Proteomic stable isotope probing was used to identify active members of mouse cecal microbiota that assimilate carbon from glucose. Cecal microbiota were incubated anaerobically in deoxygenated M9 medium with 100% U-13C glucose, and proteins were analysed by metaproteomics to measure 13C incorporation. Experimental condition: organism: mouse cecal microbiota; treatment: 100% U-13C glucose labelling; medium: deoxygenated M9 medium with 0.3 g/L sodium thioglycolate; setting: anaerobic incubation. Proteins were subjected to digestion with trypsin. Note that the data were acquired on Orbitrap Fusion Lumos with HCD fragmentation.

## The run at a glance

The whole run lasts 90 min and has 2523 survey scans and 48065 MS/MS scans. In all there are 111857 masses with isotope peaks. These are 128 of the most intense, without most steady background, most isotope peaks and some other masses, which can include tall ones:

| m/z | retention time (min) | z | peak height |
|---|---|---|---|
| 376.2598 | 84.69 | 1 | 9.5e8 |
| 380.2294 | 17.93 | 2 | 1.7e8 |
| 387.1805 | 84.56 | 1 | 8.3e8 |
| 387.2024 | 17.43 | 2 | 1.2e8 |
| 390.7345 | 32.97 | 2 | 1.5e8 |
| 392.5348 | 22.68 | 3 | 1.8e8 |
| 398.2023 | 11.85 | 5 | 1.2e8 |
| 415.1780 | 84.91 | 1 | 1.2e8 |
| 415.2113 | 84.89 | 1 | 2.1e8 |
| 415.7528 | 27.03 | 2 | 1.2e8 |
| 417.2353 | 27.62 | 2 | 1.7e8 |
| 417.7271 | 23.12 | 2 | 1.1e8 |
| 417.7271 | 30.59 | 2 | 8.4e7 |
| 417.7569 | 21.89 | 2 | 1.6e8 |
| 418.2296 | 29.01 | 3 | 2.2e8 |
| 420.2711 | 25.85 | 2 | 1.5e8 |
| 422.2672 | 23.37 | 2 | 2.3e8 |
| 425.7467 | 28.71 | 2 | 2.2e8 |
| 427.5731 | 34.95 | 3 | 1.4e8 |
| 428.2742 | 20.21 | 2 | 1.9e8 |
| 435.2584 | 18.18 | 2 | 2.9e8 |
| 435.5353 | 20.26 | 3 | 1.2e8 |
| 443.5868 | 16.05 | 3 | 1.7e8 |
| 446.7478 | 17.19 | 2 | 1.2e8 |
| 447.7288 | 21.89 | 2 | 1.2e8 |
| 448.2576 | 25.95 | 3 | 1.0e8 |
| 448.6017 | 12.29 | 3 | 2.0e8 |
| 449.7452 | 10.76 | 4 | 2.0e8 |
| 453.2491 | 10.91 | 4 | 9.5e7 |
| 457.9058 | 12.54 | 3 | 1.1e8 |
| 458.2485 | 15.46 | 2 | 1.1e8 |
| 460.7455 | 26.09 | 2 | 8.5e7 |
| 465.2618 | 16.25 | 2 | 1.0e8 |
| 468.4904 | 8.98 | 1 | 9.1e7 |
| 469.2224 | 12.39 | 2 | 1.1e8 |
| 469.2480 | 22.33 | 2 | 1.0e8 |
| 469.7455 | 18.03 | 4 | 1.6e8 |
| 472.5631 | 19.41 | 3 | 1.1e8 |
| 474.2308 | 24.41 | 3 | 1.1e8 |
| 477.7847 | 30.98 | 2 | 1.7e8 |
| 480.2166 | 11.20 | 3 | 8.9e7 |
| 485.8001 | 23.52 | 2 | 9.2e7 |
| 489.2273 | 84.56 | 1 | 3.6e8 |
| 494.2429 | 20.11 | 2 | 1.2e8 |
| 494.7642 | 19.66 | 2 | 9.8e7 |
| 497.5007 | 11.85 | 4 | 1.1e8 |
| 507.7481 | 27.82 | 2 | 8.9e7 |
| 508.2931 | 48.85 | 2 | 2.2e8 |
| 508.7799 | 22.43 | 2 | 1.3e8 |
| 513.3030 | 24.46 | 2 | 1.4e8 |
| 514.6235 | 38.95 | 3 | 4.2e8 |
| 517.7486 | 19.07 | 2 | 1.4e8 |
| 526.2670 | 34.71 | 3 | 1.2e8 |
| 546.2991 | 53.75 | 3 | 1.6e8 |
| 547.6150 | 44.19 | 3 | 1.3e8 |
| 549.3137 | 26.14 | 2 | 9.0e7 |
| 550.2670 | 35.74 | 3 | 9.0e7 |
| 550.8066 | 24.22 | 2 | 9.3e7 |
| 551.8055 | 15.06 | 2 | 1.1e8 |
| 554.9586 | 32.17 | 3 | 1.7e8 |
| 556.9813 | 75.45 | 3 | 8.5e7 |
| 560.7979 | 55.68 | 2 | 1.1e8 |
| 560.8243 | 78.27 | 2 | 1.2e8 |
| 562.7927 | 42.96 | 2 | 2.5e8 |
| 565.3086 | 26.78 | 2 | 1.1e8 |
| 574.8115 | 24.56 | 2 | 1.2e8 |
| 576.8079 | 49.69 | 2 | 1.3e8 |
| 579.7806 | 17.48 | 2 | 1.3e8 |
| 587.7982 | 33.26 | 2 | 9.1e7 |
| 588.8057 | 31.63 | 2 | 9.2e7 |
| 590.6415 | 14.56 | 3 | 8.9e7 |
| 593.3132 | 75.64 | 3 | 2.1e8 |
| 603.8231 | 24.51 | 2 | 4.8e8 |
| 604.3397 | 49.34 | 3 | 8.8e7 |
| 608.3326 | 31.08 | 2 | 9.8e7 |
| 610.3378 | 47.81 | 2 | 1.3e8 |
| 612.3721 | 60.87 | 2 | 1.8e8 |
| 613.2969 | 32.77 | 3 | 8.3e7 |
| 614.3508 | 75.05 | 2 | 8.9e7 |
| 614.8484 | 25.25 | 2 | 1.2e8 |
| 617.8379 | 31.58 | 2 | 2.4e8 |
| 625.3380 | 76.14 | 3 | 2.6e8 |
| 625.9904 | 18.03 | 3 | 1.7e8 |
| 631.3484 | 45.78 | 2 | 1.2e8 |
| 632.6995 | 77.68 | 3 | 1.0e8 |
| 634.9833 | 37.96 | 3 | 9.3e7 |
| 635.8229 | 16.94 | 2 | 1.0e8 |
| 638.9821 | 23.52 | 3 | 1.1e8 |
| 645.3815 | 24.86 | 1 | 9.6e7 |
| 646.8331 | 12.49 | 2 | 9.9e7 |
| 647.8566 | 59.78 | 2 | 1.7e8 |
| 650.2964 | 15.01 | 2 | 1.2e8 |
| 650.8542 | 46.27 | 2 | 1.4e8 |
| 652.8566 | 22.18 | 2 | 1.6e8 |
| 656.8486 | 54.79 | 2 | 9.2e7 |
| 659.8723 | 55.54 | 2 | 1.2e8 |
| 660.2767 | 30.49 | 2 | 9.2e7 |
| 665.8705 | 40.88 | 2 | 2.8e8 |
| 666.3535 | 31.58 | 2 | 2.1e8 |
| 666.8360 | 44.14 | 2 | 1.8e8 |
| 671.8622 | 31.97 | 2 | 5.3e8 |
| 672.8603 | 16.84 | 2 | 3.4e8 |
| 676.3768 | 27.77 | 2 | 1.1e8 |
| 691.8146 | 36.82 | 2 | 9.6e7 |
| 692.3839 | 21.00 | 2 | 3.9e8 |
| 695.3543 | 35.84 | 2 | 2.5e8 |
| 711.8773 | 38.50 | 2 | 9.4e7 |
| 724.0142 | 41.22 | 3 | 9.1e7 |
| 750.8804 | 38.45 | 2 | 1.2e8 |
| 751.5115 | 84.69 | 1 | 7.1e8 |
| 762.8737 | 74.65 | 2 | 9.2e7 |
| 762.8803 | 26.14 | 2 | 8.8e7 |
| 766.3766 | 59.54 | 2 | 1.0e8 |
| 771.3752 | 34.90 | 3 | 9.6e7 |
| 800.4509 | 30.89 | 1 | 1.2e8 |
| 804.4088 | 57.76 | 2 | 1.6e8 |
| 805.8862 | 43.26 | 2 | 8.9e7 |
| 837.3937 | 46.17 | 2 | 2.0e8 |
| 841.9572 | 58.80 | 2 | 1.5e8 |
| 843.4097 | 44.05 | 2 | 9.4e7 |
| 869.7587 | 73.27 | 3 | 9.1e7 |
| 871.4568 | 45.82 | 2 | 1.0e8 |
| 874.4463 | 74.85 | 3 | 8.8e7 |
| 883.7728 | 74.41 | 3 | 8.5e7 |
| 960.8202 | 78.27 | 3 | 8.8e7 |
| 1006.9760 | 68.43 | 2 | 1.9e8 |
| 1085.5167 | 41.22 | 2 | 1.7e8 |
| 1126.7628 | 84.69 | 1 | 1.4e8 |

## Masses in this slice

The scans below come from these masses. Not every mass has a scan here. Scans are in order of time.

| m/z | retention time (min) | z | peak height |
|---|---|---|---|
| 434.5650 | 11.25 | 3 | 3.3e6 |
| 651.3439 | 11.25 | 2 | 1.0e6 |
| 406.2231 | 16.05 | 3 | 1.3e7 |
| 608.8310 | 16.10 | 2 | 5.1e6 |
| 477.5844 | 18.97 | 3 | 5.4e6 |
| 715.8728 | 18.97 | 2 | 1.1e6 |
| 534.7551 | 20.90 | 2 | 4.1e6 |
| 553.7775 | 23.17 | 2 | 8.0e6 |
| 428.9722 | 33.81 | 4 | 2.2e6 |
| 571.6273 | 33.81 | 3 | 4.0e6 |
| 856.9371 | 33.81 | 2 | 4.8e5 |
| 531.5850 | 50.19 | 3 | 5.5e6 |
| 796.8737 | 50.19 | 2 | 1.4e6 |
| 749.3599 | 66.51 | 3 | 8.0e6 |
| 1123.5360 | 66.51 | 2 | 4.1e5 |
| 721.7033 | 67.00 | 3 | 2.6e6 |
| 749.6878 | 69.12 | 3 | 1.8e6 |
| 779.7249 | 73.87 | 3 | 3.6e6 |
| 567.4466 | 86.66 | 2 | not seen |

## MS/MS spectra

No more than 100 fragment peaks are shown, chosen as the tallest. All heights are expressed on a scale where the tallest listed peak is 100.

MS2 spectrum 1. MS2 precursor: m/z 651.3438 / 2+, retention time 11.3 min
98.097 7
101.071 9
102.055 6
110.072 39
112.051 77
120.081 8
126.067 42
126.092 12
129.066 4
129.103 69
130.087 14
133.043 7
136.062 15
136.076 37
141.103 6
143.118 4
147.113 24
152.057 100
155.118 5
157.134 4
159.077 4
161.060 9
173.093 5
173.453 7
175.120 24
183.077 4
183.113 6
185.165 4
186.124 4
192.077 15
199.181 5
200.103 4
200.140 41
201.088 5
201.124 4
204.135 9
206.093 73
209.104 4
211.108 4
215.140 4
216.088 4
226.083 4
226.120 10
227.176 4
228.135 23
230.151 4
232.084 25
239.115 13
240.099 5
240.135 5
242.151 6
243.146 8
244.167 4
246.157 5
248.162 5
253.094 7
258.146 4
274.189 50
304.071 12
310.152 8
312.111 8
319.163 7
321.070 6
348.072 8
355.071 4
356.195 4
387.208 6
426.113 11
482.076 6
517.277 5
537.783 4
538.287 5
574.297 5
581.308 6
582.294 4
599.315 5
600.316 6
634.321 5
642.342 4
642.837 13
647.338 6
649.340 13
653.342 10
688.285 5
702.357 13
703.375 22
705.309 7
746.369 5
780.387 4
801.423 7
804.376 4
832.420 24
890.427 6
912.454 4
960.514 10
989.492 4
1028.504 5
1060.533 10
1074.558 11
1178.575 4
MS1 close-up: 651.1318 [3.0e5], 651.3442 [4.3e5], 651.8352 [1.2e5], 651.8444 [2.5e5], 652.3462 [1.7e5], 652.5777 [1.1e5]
Explained peaks:
102.055: immonium E
175.120: y1
200.140: a2
211.108: b2-NH3
228.135: b2
274.189: y2
537.783: y9++
538.287: y9++ isotope
642.342: precursor-H2O++
642.837: precursor-NH3++
832.420: y7
960.514: y8
1028.504: b9
1074.558: y9
Candidate sequences:
1. NLNKNDVTEVR [98%]

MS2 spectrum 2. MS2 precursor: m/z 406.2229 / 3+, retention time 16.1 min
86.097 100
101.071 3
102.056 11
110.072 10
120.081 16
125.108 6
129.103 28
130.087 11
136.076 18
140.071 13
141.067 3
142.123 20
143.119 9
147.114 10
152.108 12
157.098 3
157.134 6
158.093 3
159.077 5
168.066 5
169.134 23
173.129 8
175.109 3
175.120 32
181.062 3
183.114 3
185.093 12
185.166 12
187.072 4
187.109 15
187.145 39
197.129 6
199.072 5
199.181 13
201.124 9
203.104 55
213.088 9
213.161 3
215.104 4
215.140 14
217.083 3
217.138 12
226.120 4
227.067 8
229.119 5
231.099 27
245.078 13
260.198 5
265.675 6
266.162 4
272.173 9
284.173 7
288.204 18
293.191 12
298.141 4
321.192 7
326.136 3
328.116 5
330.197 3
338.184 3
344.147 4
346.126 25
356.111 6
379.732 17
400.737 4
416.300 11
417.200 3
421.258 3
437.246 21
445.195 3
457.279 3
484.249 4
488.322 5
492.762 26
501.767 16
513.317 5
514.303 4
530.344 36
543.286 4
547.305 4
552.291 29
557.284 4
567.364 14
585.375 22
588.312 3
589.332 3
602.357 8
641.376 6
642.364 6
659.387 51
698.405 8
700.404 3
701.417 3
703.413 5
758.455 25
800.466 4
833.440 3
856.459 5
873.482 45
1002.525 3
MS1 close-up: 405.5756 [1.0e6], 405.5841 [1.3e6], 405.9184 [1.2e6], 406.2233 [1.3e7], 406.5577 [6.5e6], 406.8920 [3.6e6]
Explained peaks:
86.097: immonium L/I
102.056: immonium E
158.093: y1-NH3
175.120: y1
187.109: internal DV-CO
187.145: a2
197.129: b2-H2O
201.124: internal VE-CO
203.104: internal TE-CO
213.088: internal TE-H2O
215.104: internal DV
215.140: b2
217.083: internal ED-CO
227.067: internal ED-H2O
229.119: internal VE
231.099: internal TE
245.078: internal ED
265.675: y4++
288.204: y2
321.192: y5-H2O++
326.136: internal EDV-H2O
328.116: internal TED-H2O
330.197: y5++
344.147: internal EDV
346.126: internal TED
379.732: y6++
416.300: y3
437.246: y7++
445.195: internal TEDV
492.762: y8-H2O++
501.767: y8++
513.317: y4-NH3
530.344: y4
543.286: y9-H2O++
552.291: y9++
641.376: y5-H2O
642.364: y5-NH3
659.387: y5
758.455: y6
856.459: y7-NH3
873.482: y7
1002.525: y8
Candidate sequences:
1. LTEDVENKLR [99%]

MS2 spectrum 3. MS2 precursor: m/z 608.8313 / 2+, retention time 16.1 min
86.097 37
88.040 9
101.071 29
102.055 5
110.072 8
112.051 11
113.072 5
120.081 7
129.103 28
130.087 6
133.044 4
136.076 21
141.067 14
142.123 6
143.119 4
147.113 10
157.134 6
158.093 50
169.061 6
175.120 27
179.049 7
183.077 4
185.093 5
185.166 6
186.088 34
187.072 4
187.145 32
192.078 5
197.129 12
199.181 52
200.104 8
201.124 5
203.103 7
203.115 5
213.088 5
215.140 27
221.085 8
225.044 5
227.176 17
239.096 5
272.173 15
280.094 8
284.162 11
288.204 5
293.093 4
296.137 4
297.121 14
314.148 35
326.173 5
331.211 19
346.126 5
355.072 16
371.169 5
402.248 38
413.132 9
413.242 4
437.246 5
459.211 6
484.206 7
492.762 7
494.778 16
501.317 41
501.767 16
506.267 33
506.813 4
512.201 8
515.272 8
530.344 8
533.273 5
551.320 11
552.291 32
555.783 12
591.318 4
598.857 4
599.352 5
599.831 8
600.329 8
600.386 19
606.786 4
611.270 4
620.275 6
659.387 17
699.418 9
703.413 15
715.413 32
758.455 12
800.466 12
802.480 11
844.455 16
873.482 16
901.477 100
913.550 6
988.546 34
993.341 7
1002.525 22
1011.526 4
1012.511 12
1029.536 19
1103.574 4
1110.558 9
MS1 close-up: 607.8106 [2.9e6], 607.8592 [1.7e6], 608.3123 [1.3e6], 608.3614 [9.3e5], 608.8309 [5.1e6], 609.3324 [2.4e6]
Same neutral mass as scan 2, at another charge and at about the same time. The peaks in common include scan 2's y4, y5, y6, y7, y7++, y8, y8++ and y9++.
Explained peaks:
86.097: immonium L/I
88.040: immonium D
102.055: immonium E
158.093: y1-NH3
175.120: y1
187.145: a2
197.129: b2-H2O
215.140: b2
288.204: y2
326.173: b3-H2O
346.126: internal TED
437.246: y7++
459.211: b4
492.762: y8-H2O++
501.767: y8++
530.344: y4
552.291: y9++
599.831: precursor-H2O++
600.329: precursor-H2O++ isotope
659.387: y5
758.455: y6
873.482: y7
1002.525: y8
1103.574: y9
Candidate sequences:
1. LTEDVENKLR [99%]

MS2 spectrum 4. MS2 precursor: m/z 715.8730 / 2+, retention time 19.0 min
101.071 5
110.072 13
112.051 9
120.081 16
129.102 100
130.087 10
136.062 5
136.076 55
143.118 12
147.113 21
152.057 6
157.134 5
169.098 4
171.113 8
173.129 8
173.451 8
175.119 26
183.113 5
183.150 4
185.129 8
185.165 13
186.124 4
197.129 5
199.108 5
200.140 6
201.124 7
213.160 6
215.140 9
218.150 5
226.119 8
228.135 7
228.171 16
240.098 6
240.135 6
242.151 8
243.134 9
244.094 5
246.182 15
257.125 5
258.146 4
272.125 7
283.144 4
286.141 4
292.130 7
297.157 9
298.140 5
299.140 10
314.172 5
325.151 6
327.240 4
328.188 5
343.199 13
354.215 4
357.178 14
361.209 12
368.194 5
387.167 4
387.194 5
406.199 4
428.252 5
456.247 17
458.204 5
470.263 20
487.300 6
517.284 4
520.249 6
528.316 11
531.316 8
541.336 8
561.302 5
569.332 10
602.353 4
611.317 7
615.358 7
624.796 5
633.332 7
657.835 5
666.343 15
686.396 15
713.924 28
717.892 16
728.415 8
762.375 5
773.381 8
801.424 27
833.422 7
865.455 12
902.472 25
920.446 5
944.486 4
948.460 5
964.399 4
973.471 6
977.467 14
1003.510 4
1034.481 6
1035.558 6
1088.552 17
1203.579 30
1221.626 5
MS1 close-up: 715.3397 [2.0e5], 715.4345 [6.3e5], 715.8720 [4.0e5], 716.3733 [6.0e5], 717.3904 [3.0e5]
Explained peaks:
101.071: immonium Q
175.119: y1
228.171: b2
343.199: b3
487.300: y5
615.358: y6
666.343: y12++
686.396: y7
801.424: y8
902.472: y9
1088.552: y10
1203.579: y11
Candidate sequences:
1. VKDWTDAQAAAVR [99%]

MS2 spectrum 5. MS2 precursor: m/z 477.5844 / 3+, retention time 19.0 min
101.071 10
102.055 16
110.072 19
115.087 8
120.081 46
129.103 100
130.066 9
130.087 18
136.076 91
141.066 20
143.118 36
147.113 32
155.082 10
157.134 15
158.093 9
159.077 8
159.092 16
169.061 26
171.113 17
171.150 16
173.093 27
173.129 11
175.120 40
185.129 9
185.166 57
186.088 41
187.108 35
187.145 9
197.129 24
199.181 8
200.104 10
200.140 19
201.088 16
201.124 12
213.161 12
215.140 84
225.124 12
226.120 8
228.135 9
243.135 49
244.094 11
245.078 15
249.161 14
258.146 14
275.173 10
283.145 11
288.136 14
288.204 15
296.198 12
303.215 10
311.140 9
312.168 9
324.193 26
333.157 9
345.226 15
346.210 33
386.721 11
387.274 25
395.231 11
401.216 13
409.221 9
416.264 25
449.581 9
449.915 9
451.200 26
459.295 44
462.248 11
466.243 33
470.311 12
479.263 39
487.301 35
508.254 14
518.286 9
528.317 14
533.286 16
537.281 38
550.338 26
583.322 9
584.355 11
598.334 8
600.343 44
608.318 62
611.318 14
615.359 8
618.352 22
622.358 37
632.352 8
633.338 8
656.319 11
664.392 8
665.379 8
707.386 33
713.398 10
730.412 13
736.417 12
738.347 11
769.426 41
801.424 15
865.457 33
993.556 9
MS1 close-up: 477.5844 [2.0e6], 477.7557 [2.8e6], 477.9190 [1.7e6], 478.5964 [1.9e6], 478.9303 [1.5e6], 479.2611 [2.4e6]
Same neutral mass as scan 4, in a different charge state and at about the same time. Recurring here: scan 4's y1, y5, y6 and y8.
Explained peaks:
101.071: immonium Q
158.093: y1-NH3
159.092: immonium W
175.120: y1
345.226: y3
401.216: y8++
416.264: y4
487.301: y5
508.254: b9++
598.334: y6-NH3
615.359: y6
801.424: y8
Candidate sequences:
1. VKDWTDAQAAAVR [90%]

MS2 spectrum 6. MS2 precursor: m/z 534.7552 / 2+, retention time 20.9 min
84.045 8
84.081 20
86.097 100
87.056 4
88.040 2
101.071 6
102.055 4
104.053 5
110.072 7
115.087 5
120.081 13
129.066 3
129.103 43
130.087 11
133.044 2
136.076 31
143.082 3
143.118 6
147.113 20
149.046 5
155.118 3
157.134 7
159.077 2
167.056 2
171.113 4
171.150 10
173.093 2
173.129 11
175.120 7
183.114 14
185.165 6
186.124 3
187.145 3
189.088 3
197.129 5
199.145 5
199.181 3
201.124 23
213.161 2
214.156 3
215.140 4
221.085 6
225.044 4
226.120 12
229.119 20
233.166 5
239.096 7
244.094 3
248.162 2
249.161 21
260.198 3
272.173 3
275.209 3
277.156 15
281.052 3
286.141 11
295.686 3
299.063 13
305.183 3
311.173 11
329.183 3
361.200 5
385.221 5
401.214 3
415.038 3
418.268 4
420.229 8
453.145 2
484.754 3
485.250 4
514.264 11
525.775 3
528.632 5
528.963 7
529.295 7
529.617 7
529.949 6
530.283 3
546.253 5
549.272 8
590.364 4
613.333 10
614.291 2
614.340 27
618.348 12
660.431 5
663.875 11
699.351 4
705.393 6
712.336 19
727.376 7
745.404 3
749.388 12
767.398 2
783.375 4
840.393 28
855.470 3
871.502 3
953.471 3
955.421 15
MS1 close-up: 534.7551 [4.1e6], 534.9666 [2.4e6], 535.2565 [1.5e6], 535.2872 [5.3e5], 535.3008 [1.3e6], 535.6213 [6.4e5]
Explained peaks:
84.045: immonium E-H2O
84.081: immonium K-NH3
86.097: immonium L/I
88.040: immonium D
102.055: immonium E
129.103: y1-H2O
130.087: y1-NH3
133.044: immonium C(cam)
136.076: immonium Y
147.113: y1
201.124: a2
229.119: b2
244.094: internal DGA
260.198: y2
286.141: b3
420.229: y3
453.145: internal YEC[Carbamidomethyl]
549.272: y4
712.336: y5
783.375: y6
840.393: y7
955.421: y8
Candidate sequences:
1. LDGAYEC[Carbamidomethyl]LK [99%]

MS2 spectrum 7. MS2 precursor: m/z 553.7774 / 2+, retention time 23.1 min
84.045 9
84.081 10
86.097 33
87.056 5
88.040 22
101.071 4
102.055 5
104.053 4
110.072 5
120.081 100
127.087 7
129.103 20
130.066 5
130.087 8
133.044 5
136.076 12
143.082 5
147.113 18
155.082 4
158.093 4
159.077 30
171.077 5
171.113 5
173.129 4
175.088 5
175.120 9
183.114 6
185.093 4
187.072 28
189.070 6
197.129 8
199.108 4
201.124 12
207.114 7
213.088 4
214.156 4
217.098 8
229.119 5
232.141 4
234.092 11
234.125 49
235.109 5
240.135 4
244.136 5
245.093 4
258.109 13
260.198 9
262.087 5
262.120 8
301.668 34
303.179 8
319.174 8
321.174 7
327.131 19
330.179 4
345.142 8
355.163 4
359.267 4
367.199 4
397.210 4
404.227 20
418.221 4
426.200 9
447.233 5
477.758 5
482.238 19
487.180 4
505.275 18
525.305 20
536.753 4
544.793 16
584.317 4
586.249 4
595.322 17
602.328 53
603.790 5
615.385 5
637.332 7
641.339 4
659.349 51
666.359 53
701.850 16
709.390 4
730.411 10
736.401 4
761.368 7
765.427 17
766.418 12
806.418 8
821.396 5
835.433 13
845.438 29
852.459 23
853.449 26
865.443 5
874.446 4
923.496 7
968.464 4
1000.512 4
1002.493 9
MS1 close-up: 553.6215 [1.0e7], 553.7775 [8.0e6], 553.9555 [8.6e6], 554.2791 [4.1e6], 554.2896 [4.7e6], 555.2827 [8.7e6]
Explained peaks:
84.045: immonium Q-NH3
84.081: immonium K-NH3
86.097: immonium L/I
87.056: a1
88.040: immonium D
101.071: immonium Q
120.081: immonium F
129.103: y1-H2O
130.087: y1-NH3
147.113: y1
234.125: a2
245.093: b2-NH3
260.198: y2
262.120: b2
359.267: y3
487.180: internal DDQQ
615.385: y5
730.411: y6
845.438: y7
Candidate sequences:
1. NFDDQQVLK [99%]
Likely also present: KPEGLPSGSFGPTTAGR/3 at m/z 553.62, with y1 175.120, y2 232.141, y3 303.179, y4 404.227, y5 505.275, b5 525.305, y6 602.328, y7 659.349, b7 709.390, b8 766.418, y8 806.418, b9 853.449, b10 1000.512

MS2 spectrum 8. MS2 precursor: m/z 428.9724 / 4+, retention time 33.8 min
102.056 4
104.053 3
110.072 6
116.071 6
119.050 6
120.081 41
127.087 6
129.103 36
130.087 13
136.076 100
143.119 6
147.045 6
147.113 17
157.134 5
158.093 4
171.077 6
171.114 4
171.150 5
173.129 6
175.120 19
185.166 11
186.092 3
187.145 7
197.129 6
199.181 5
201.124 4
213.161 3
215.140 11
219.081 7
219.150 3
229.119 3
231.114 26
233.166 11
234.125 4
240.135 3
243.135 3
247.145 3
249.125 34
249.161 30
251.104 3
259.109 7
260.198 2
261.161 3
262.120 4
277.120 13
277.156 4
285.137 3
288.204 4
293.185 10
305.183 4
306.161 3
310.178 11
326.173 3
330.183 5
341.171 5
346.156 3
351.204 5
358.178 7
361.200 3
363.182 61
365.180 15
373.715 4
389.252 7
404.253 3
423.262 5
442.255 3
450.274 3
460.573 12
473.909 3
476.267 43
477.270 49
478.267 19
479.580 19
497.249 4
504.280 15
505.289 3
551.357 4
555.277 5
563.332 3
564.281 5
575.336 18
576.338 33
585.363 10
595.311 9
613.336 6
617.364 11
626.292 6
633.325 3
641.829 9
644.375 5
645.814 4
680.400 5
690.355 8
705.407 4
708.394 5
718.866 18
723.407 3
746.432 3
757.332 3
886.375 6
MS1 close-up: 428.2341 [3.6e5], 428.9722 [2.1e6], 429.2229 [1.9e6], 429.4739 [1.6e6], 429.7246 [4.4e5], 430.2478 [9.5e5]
Explained peaks:
102.056: immonium E
104.053: immonium M
129.103: y1-H2O
130.087: y1-NH3
136.076: immonium Y
147.113: y1
249.161: a2
277.156: b2
310.178: y2
423.262: y3
460.573: y11+++
479.580: y12+++
551.357: y4
641.829: y10++
645.814: b11++
680.400: y5
690.355: y11++
718.866: y12++
Candidate sequences:
1. YLGPARDEMEKLYK [99%]

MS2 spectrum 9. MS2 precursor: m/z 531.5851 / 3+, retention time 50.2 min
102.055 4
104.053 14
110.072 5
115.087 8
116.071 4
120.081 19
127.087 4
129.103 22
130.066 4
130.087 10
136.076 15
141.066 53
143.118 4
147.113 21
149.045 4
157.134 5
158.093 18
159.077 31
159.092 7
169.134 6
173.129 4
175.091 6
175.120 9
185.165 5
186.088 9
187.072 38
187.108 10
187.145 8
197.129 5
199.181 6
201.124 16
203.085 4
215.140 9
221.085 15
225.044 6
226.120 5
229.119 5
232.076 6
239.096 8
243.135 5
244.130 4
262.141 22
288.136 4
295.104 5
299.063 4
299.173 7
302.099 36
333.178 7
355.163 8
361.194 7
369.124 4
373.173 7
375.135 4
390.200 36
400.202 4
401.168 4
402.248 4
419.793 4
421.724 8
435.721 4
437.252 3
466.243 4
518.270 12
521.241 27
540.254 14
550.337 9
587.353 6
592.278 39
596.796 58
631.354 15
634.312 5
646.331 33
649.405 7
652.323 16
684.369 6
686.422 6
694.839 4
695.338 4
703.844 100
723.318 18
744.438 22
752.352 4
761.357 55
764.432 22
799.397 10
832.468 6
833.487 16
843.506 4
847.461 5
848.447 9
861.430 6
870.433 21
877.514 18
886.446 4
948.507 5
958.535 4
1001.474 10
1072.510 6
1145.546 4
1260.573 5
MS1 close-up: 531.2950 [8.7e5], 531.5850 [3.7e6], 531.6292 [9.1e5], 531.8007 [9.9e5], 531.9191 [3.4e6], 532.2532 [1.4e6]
Explained peaks:
102.055: immonium E
104.053: immonium M
129.103: y1-H2O
130.087: y1-NH3
147.113: y1
159.077: a2
175.091: internal AM-CO
187.072: b2
203.085: internal AM
244.130: y2-H2O
262.141: y2
302.099: b3
333.178: y3
373.173: y4-NH3
375.135: internal MGAD
390.200: y4
400.202: b7++
401.168: b4
435.721: b8++
521.241: y5
540.254: y10++
592.278: y6
596.796: y11++
646.331: y12++
694.839: y13-H2O++
695.338: y13-NH3++
703.844: y13++
723.318: y7
752.352: y14-H2O++
761.357: y14++
799.397: b7
870.433: b8
1001.474: b9
1072.510: b10
1260.573: b12
Candidate sequences:
1. ADDVLREAMAMGADK [99%]

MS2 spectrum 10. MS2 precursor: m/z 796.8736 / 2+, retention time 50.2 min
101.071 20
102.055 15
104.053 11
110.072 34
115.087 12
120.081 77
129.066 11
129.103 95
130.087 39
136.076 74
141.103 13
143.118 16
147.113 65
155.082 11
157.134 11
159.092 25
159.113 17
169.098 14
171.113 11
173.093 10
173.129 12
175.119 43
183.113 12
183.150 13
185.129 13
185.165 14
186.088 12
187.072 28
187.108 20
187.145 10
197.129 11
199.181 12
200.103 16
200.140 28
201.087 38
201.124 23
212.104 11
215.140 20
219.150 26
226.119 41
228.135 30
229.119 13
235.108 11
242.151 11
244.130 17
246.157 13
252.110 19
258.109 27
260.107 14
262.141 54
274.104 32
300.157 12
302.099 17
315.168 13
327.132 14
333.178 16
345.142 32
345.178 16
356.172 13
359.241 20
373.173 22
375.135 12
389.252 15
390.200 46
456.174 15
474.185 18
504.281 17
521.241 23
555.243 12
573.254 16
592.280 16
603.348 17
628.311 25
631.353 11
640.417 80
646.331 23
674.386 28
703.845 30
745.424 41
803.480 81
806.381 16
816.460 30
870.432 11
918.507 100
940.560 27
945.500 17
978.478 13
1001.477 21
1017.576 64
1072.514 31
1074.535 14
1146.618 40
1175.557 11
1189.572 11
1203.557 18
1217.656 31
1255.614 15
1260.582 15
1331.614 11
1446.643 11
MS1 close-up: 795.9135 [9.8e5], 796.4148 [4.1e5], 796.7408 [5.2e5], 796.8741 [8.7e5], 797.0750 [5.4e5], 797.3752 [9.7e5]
Same neutral mass as scan 9, at another charge and at about the same time. The peaks in common include that scan's y1, y2, y3, y4, y5, y6, y12++ and y13++.
Explained peaks:
102.055: immonium E
104.053: immonium M
129.103: y1-H2O
130.087: y1-NH3
147.113: y1
187.072: b2
244.130: y2-H2O
260.107: internal AMG
262.141: y2
274.104: a3
302.099: b3
315.168: y3-H2O
333.178: y3
373.173: y4-NH3
375.135: internal MGAD
390.200: y4
521.241: y5
592.280: y6
646.331: y12++
703.845: y13++
870.432: b8
1001.477: b9
1072.514: b10
1175.557: y11-NH3
1203.557: b11
1260.582: b12
1331.614: b13
1446.643: b14
Candidate sequences:
1. ADDVLREAMAMGADK [99%]

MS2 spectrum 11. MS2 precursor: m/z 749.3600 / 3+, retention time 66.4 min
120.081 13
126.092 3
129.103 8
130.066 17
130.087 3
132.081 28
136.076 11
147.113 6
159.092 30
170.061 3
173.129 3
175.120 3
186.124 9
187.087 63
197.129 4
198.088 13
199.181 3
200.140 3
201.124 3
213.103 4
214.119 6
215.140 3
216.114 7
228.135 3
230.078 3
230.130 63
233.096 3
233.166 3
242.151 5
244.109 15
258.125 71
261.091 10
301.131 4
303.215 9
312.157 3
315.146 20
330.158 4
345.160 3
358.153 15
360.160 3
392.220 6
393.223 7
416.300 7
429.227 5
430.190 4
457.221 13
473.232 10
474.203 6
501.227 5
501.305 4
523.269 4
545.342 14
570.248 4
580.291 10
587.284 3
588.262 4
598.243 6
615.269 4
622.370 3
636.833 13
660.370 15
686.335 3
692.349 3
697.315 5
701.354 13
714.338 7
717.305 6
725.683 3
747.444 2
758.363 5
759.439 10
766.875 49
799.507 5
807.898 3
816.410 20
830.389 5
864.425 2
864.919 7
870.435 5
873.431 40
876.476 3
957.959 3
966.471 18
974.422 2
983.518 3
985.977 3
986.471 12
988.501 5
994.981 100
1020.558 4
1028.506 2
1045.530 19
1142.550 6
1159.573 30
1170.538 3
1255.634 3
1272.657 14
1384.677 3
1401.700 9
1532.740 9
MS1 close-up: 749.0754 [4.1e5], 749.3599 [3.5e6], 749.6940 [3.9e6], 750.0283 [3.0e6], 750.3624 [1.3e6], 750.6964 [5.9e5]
Explained peaks:
129.103: y1-H2O
130.087: y1-NH3
147.113: y1
159.092: immonium W
186.124: internal NV-CO
200.140: y3-NH3++
214.119: internal NV
216.114: internal WG-CO
228.135: internal IN
230.078: internal ND
230.130: a2
233.096: internal ME-CO
244.109: internal WG
258.125: b2
261.091: internal ME
301.131: internal WN
303.215: y2
315.146: b3
345.160: internal NVM
358.153: internal GWN
360.160: internal VME
416.300: y3
429.227: y7-NH3++
430.190: internal WGW
457.221: internal GWNV
473.232: a4
474.203: internal NVME
501.227: b4
523.269: y9++
545.342: y4
580.291: y10++
598.243: b5-NH3
615.269: b5
636.833: y11++
660.370: y5
692.349: y12-H2O++
697.315: b6-NH3
701.354: y12++
714.338: b6
725.683: y18+++
758.363: y13-NH3++
759.439: y6
766.875: y13++
807.898: y14-NH3++
816.410: y14++
864.425: y15-H2O++
864.919: y15-NH3++
873.431: y15++
957.959: y16-NH3++
966.471: y16++
974.422: b8
985.977: y17-H2O++
986.471: y17-NH3++
988.501: y8
994.981: y17++
1028.506: y9-NH3
1045.530: y9
1142.550: y10-NH3
1159.573: y10
1255.634: y11-NH3
1272.657: y11
1384.677: y12-NH3
1401.700: y12
1532.740: y13
Candidate sequences:
1. AWGWNVMEINGNDVDEIRK [99%]

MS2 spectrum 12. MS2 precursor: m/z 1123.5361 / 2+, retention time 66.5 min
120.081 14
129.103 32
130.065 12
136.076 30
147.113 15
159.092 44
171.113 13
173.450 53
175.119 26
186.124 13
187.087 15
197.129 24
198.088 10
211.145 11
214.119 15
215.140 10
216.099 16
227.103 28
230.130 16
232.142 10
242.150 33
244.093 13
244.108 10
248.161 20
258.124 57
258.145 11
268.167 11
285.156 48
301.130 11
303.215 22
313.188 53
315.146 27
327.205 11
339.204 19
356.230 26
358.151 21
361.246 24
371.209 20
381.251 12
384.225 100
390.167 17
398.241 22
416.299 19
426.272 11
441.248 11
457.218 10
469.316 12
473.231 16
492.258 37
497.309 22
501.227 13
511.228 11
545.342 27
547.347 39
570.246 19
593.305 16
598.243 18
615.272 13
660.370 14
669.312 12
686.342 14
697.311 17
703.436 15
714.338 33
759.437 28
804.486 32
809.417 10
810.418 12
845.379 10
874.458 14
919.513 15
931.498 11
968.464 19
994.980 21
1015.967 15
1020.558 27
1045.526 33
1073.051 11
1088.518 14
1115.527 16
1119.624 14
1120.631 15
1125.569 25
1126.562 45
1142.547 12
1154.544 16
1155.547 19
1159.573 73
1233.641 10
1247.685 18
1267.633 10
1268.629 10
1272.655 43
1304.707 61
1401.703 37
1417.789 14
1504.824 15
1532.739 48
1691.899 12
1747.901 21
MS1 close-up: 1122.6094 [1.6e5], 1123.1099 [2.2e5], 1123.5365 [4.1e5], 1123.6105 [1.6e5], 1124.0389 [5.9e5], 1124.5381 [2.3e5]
The same neutral mass as scan 11, in a different charge state and at about the same time. Shared peaks include that scan's y5, y6, y9, y10, y11, y12, y13 and y17++.
Explained peaks:
129.103: y1-H2O
147.113: y1
159.092: immonium W
230.130: a2
258.124: b2
285.156: internal ING
303.215: y2
315.146: b3
358.151: internal GWN
416.299: y3
457.218: internal GWNV
473.231: a4
501.227: b4
545.342: y4
598.243: b5-NH3
615.272: b5
660.370: y5
686.342: a6
697.311: b6-NH3
714.338: b6
759.437: y6
845.379: b7
874.458: y7
994.980: y17++
1045.526: y9
1142.547: y10-NH3
1159.573: y10
1272.655: y11
1401.703: y12
1532.739: y13
Candidate sequences:
1. AWGWNVMEINGNDVDEIRK [99%]

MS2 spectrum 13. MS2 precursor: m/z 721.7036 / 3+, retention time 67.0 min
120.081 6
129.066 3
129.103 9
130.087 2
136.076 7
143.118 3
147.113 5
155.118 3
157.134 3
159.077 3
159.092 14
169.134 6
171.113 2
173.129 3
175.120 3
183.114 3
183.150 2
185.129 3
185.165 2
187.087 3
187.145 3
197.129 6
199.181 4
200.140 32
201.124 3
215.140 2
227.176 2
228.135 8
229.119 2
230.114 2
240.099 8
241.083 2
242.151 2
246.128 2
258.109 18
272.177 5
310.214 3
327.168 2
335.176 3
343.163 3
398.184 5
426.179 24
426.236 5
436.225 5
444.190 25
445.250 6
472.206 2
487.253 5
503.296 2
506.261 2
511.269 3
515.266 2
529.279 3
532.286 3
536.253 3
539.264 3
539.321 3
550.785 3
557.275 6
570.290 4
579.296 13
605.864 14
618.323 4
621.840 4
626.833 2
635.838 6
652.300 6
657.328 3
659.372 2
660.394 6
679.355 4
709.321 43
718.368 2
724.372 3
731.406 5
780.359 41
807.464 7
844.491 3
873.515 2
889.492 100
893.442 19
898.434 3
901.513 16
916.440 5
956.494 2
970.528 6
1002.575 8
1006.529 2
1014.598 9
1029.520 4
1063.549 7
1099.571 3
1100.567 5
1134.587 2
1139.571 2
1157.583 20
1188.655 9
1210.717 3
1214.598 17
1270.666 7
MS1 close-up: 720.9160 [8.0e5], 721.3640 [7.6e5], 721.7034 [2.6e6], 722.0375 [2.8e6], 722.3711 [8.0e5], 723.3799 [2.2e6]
Explained peaks:
129.103: y1-H2O
130.087: y1-NH3
147.113: y1
242.151: internal LAG
335.176: y3
436.225: y4
506.261: b10-H2O++
515.266: b10++
550.785: b11++
570.290: b12-H2O++
579.296: b12++
626.833: b13-H2O++
635.838: b13++
652.300: y6
709.321: y7
780.359: y8
893.442: y9
898.434: b9-H2O
916.440: b9
1006.529: y10
1029.520: b10
1063.549: y11
1100.567: b11
1134.587: y12
1139.571: b12-H2O
1157.583: b12
1270.666: b13
Candidate sequences:
1. GSNAEKLDTLAGLLAGSETGMK [99%]

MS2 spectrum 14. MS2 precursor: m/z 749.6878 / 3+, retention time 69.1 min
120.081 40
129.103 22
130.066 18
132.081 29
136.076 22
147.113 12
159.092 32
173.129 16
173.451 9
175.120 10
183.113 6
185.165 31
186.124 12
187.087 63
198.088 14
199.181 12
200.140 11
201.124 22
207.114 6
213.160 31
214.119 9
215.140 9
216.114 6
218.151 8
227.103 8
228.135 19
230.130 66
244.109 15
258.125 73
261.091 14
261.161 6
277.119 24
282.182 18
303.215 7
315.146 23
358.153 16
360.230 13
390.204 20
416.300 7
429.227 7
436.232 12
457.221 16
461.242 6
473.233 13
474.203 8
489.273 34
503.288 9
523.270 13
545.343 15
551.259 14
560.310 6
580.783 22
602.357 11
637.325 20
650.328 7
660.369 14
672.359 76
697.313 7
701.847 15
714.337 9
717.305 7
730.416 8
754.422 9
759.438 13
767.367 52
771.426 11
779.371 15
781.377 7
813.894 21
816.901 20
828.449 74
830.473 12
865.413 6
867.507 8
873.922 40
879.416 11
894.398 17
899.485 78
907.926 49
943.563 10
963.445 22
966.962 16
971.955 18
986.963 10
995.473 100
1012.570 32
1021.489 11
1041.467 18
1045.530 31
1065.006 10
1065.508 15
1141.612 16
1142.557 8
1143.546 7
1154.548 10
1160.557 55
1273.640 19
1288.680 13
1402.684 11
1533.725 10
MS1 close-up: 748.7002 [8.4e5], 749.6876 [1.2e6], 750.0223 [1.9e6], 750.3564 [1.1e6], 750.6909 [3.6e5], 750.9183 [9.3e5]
Against scan 11, this peptide measures about 0.98 Da heavier. Recurring here: that scan's y1, y2, y3, y4, y5, y6, y9 and y9++. Moved by the same mass, divided by the ion's charge: that scan's y10 to 1160.557, y10++ to 580.783, y11 to 1273.640, y11++ to 637.325, y12 to 1402.684.
Explained peaks:
129.103: y1-H2O
147.113: y1
159.092: immonium W
200.140: y3-NH3++
230.130: a2
258.125: b2
303.215: y2
315.146: b3
358.153: internal GWN
416.300: y3
429.227: y7-NH3++
457.221: internal GWNV
474.203: internal NVME
523.270: y9++
545.343: y4
580.783: y10++
637.325: y11++
660.369: y5
697.313: b6-NH3
701.847: y12++
714.337: b6
759.438: y6
767.367: y13++
816.901: y14++
865.413: y15-NH3++
873.922: y15++
966.962: y16++
986.963: y17-NH3++
995.473: y17++
1045.530: y9
1142.557: y10-H2O
1160.557: y10
1273.640: y11
1402.684: y12
1533.725: y13
Candidate sequences:
1. AWGWNVMEIN[Deamidated]GNDVDEIRK [99%]

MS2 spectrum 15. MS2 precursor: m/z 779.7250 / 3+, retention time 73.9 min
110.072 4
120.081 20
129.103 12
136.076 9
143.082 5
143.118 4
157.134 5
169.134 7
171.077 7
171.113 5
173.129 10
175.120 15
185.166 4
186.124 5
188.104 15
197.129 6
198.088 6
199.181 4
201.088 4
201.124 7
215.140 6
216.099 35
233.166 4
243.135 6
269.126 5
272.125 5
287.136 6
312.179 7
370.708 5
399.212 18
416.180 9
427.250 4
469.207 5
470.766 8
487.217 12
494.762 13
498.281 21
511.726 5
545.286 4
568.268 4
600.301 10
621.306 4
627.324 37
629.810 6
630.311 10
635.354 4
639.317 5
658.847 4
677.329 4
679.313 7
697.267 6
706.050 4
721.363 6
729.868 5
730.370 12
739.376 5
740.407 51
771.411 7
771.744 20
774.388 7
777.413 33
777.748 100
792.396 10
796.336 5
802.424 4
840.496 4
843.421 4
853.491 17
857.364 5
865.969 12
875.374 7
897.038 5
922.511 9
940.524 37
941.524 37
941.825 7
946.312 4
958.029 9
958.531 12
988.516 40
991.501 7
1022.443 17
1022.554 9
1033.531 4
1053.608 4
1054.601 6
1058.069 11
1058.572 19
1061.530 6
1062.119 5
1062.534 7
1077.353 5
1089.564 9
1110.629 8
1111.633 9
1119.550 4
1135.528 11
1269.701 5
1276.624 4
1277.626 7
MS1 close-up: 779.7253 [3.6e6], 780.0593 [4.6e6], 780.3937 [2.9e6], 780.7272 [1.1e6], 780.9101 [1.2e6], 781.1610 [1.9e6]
Explained peaks:
110.072: immonium H
120.081: immonium F
129.103: y1-H2O
136.076: immonium Y
494.762: y9++
511.726: b8++
545.286: y10++
568.268: b9++
679.313: y6
774.388: y7-H2O
792.396: y7
857.364: b7-H2O
875.374: b7
988.516: y9
1022.443: b8
1089.564: y10
1135.528: b9
Candidate sequences:
1. MNHYETVFILTPVLSDAQMK [90%]

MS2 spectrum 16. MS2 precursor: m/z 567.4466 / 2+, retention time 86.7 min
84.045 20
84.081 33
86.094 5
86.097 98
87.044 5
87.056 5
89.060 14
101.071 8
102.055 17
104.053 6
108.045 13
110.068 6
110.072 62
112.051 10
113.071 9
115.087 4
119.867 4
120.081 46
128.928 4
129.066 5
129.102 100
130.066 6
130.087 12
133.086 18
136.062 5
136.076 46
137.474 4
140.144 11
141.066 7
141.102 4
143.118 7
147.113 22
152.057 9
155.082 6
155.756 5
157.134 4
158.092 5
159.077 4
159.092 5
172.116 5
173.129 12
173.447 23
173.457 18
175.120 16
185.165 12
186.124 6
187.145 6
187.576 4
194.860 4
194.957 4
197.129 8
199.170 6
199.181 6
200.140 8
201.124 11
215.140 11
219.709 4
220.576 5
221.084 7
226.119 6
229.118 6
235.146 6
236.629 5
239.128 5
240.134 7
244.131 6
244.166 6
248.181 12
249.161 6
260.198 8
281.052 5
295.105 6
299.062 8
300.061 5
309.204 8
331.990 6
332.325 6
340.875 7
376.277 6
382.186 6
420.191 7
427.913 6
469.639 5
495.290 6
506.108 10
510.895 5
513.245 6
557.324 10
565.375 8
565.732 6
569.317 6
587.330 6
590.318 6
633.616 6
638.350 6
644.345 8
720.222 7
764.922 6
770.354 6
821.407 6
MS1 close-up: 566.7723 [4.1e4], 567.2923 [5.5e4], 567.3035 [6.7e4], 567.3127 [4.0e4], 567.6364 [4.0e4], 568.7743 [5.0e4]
Explained peaks: nothing assigned
Candidate sequences: no peptide assigned

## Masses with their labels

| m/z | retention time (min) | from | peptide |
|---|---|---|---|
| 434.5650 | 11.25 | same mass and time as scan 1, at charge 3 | NLNKNDVTEVR |
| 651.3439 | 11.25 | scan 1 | NLNKNDVTEVR |
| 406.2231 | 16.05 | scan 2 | LTEDVENKLR |
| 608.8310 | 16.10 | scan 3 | LTEDVENKLR |
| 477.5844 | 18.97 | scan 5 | VKDWTDAQAAAVR |
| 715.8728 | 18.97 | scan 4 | VKDWTDAQAAAVR |
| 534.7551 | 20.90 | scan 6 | LDGAYEC[Carbamidomethyl]LK |
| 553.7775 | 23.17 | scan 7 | NFDDQQVLK |
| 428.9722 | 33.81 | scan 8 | YLGPARDEMEKLYK |
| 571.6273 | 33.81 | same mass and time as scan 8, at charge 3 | YLGPARDEMEKLYK |
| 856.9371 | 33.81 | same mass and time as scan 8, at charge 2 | YLGPARDEMEKLYK |
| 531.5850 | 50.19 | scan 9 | ADDVLREAMAMGADK |
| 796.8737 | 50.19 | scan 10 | ADDVLREAMAMGADK |
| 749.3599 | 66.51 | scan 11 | AWGWNVMEINGNDVDEIRK |
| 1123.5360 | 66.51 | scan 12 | AWGWNVMEINGNDVDEIRK |
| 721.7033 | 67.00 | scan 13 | GSNAEKLDTLAGLLAGSETGMK |
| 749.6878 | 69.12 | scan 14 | AWGWNVMEIN[Deamidated]GNDVDEIRK |
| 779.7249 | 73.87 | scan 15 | MNHYETVFILTPVLSDAQMK |
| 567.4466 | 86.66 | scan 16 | unassigned |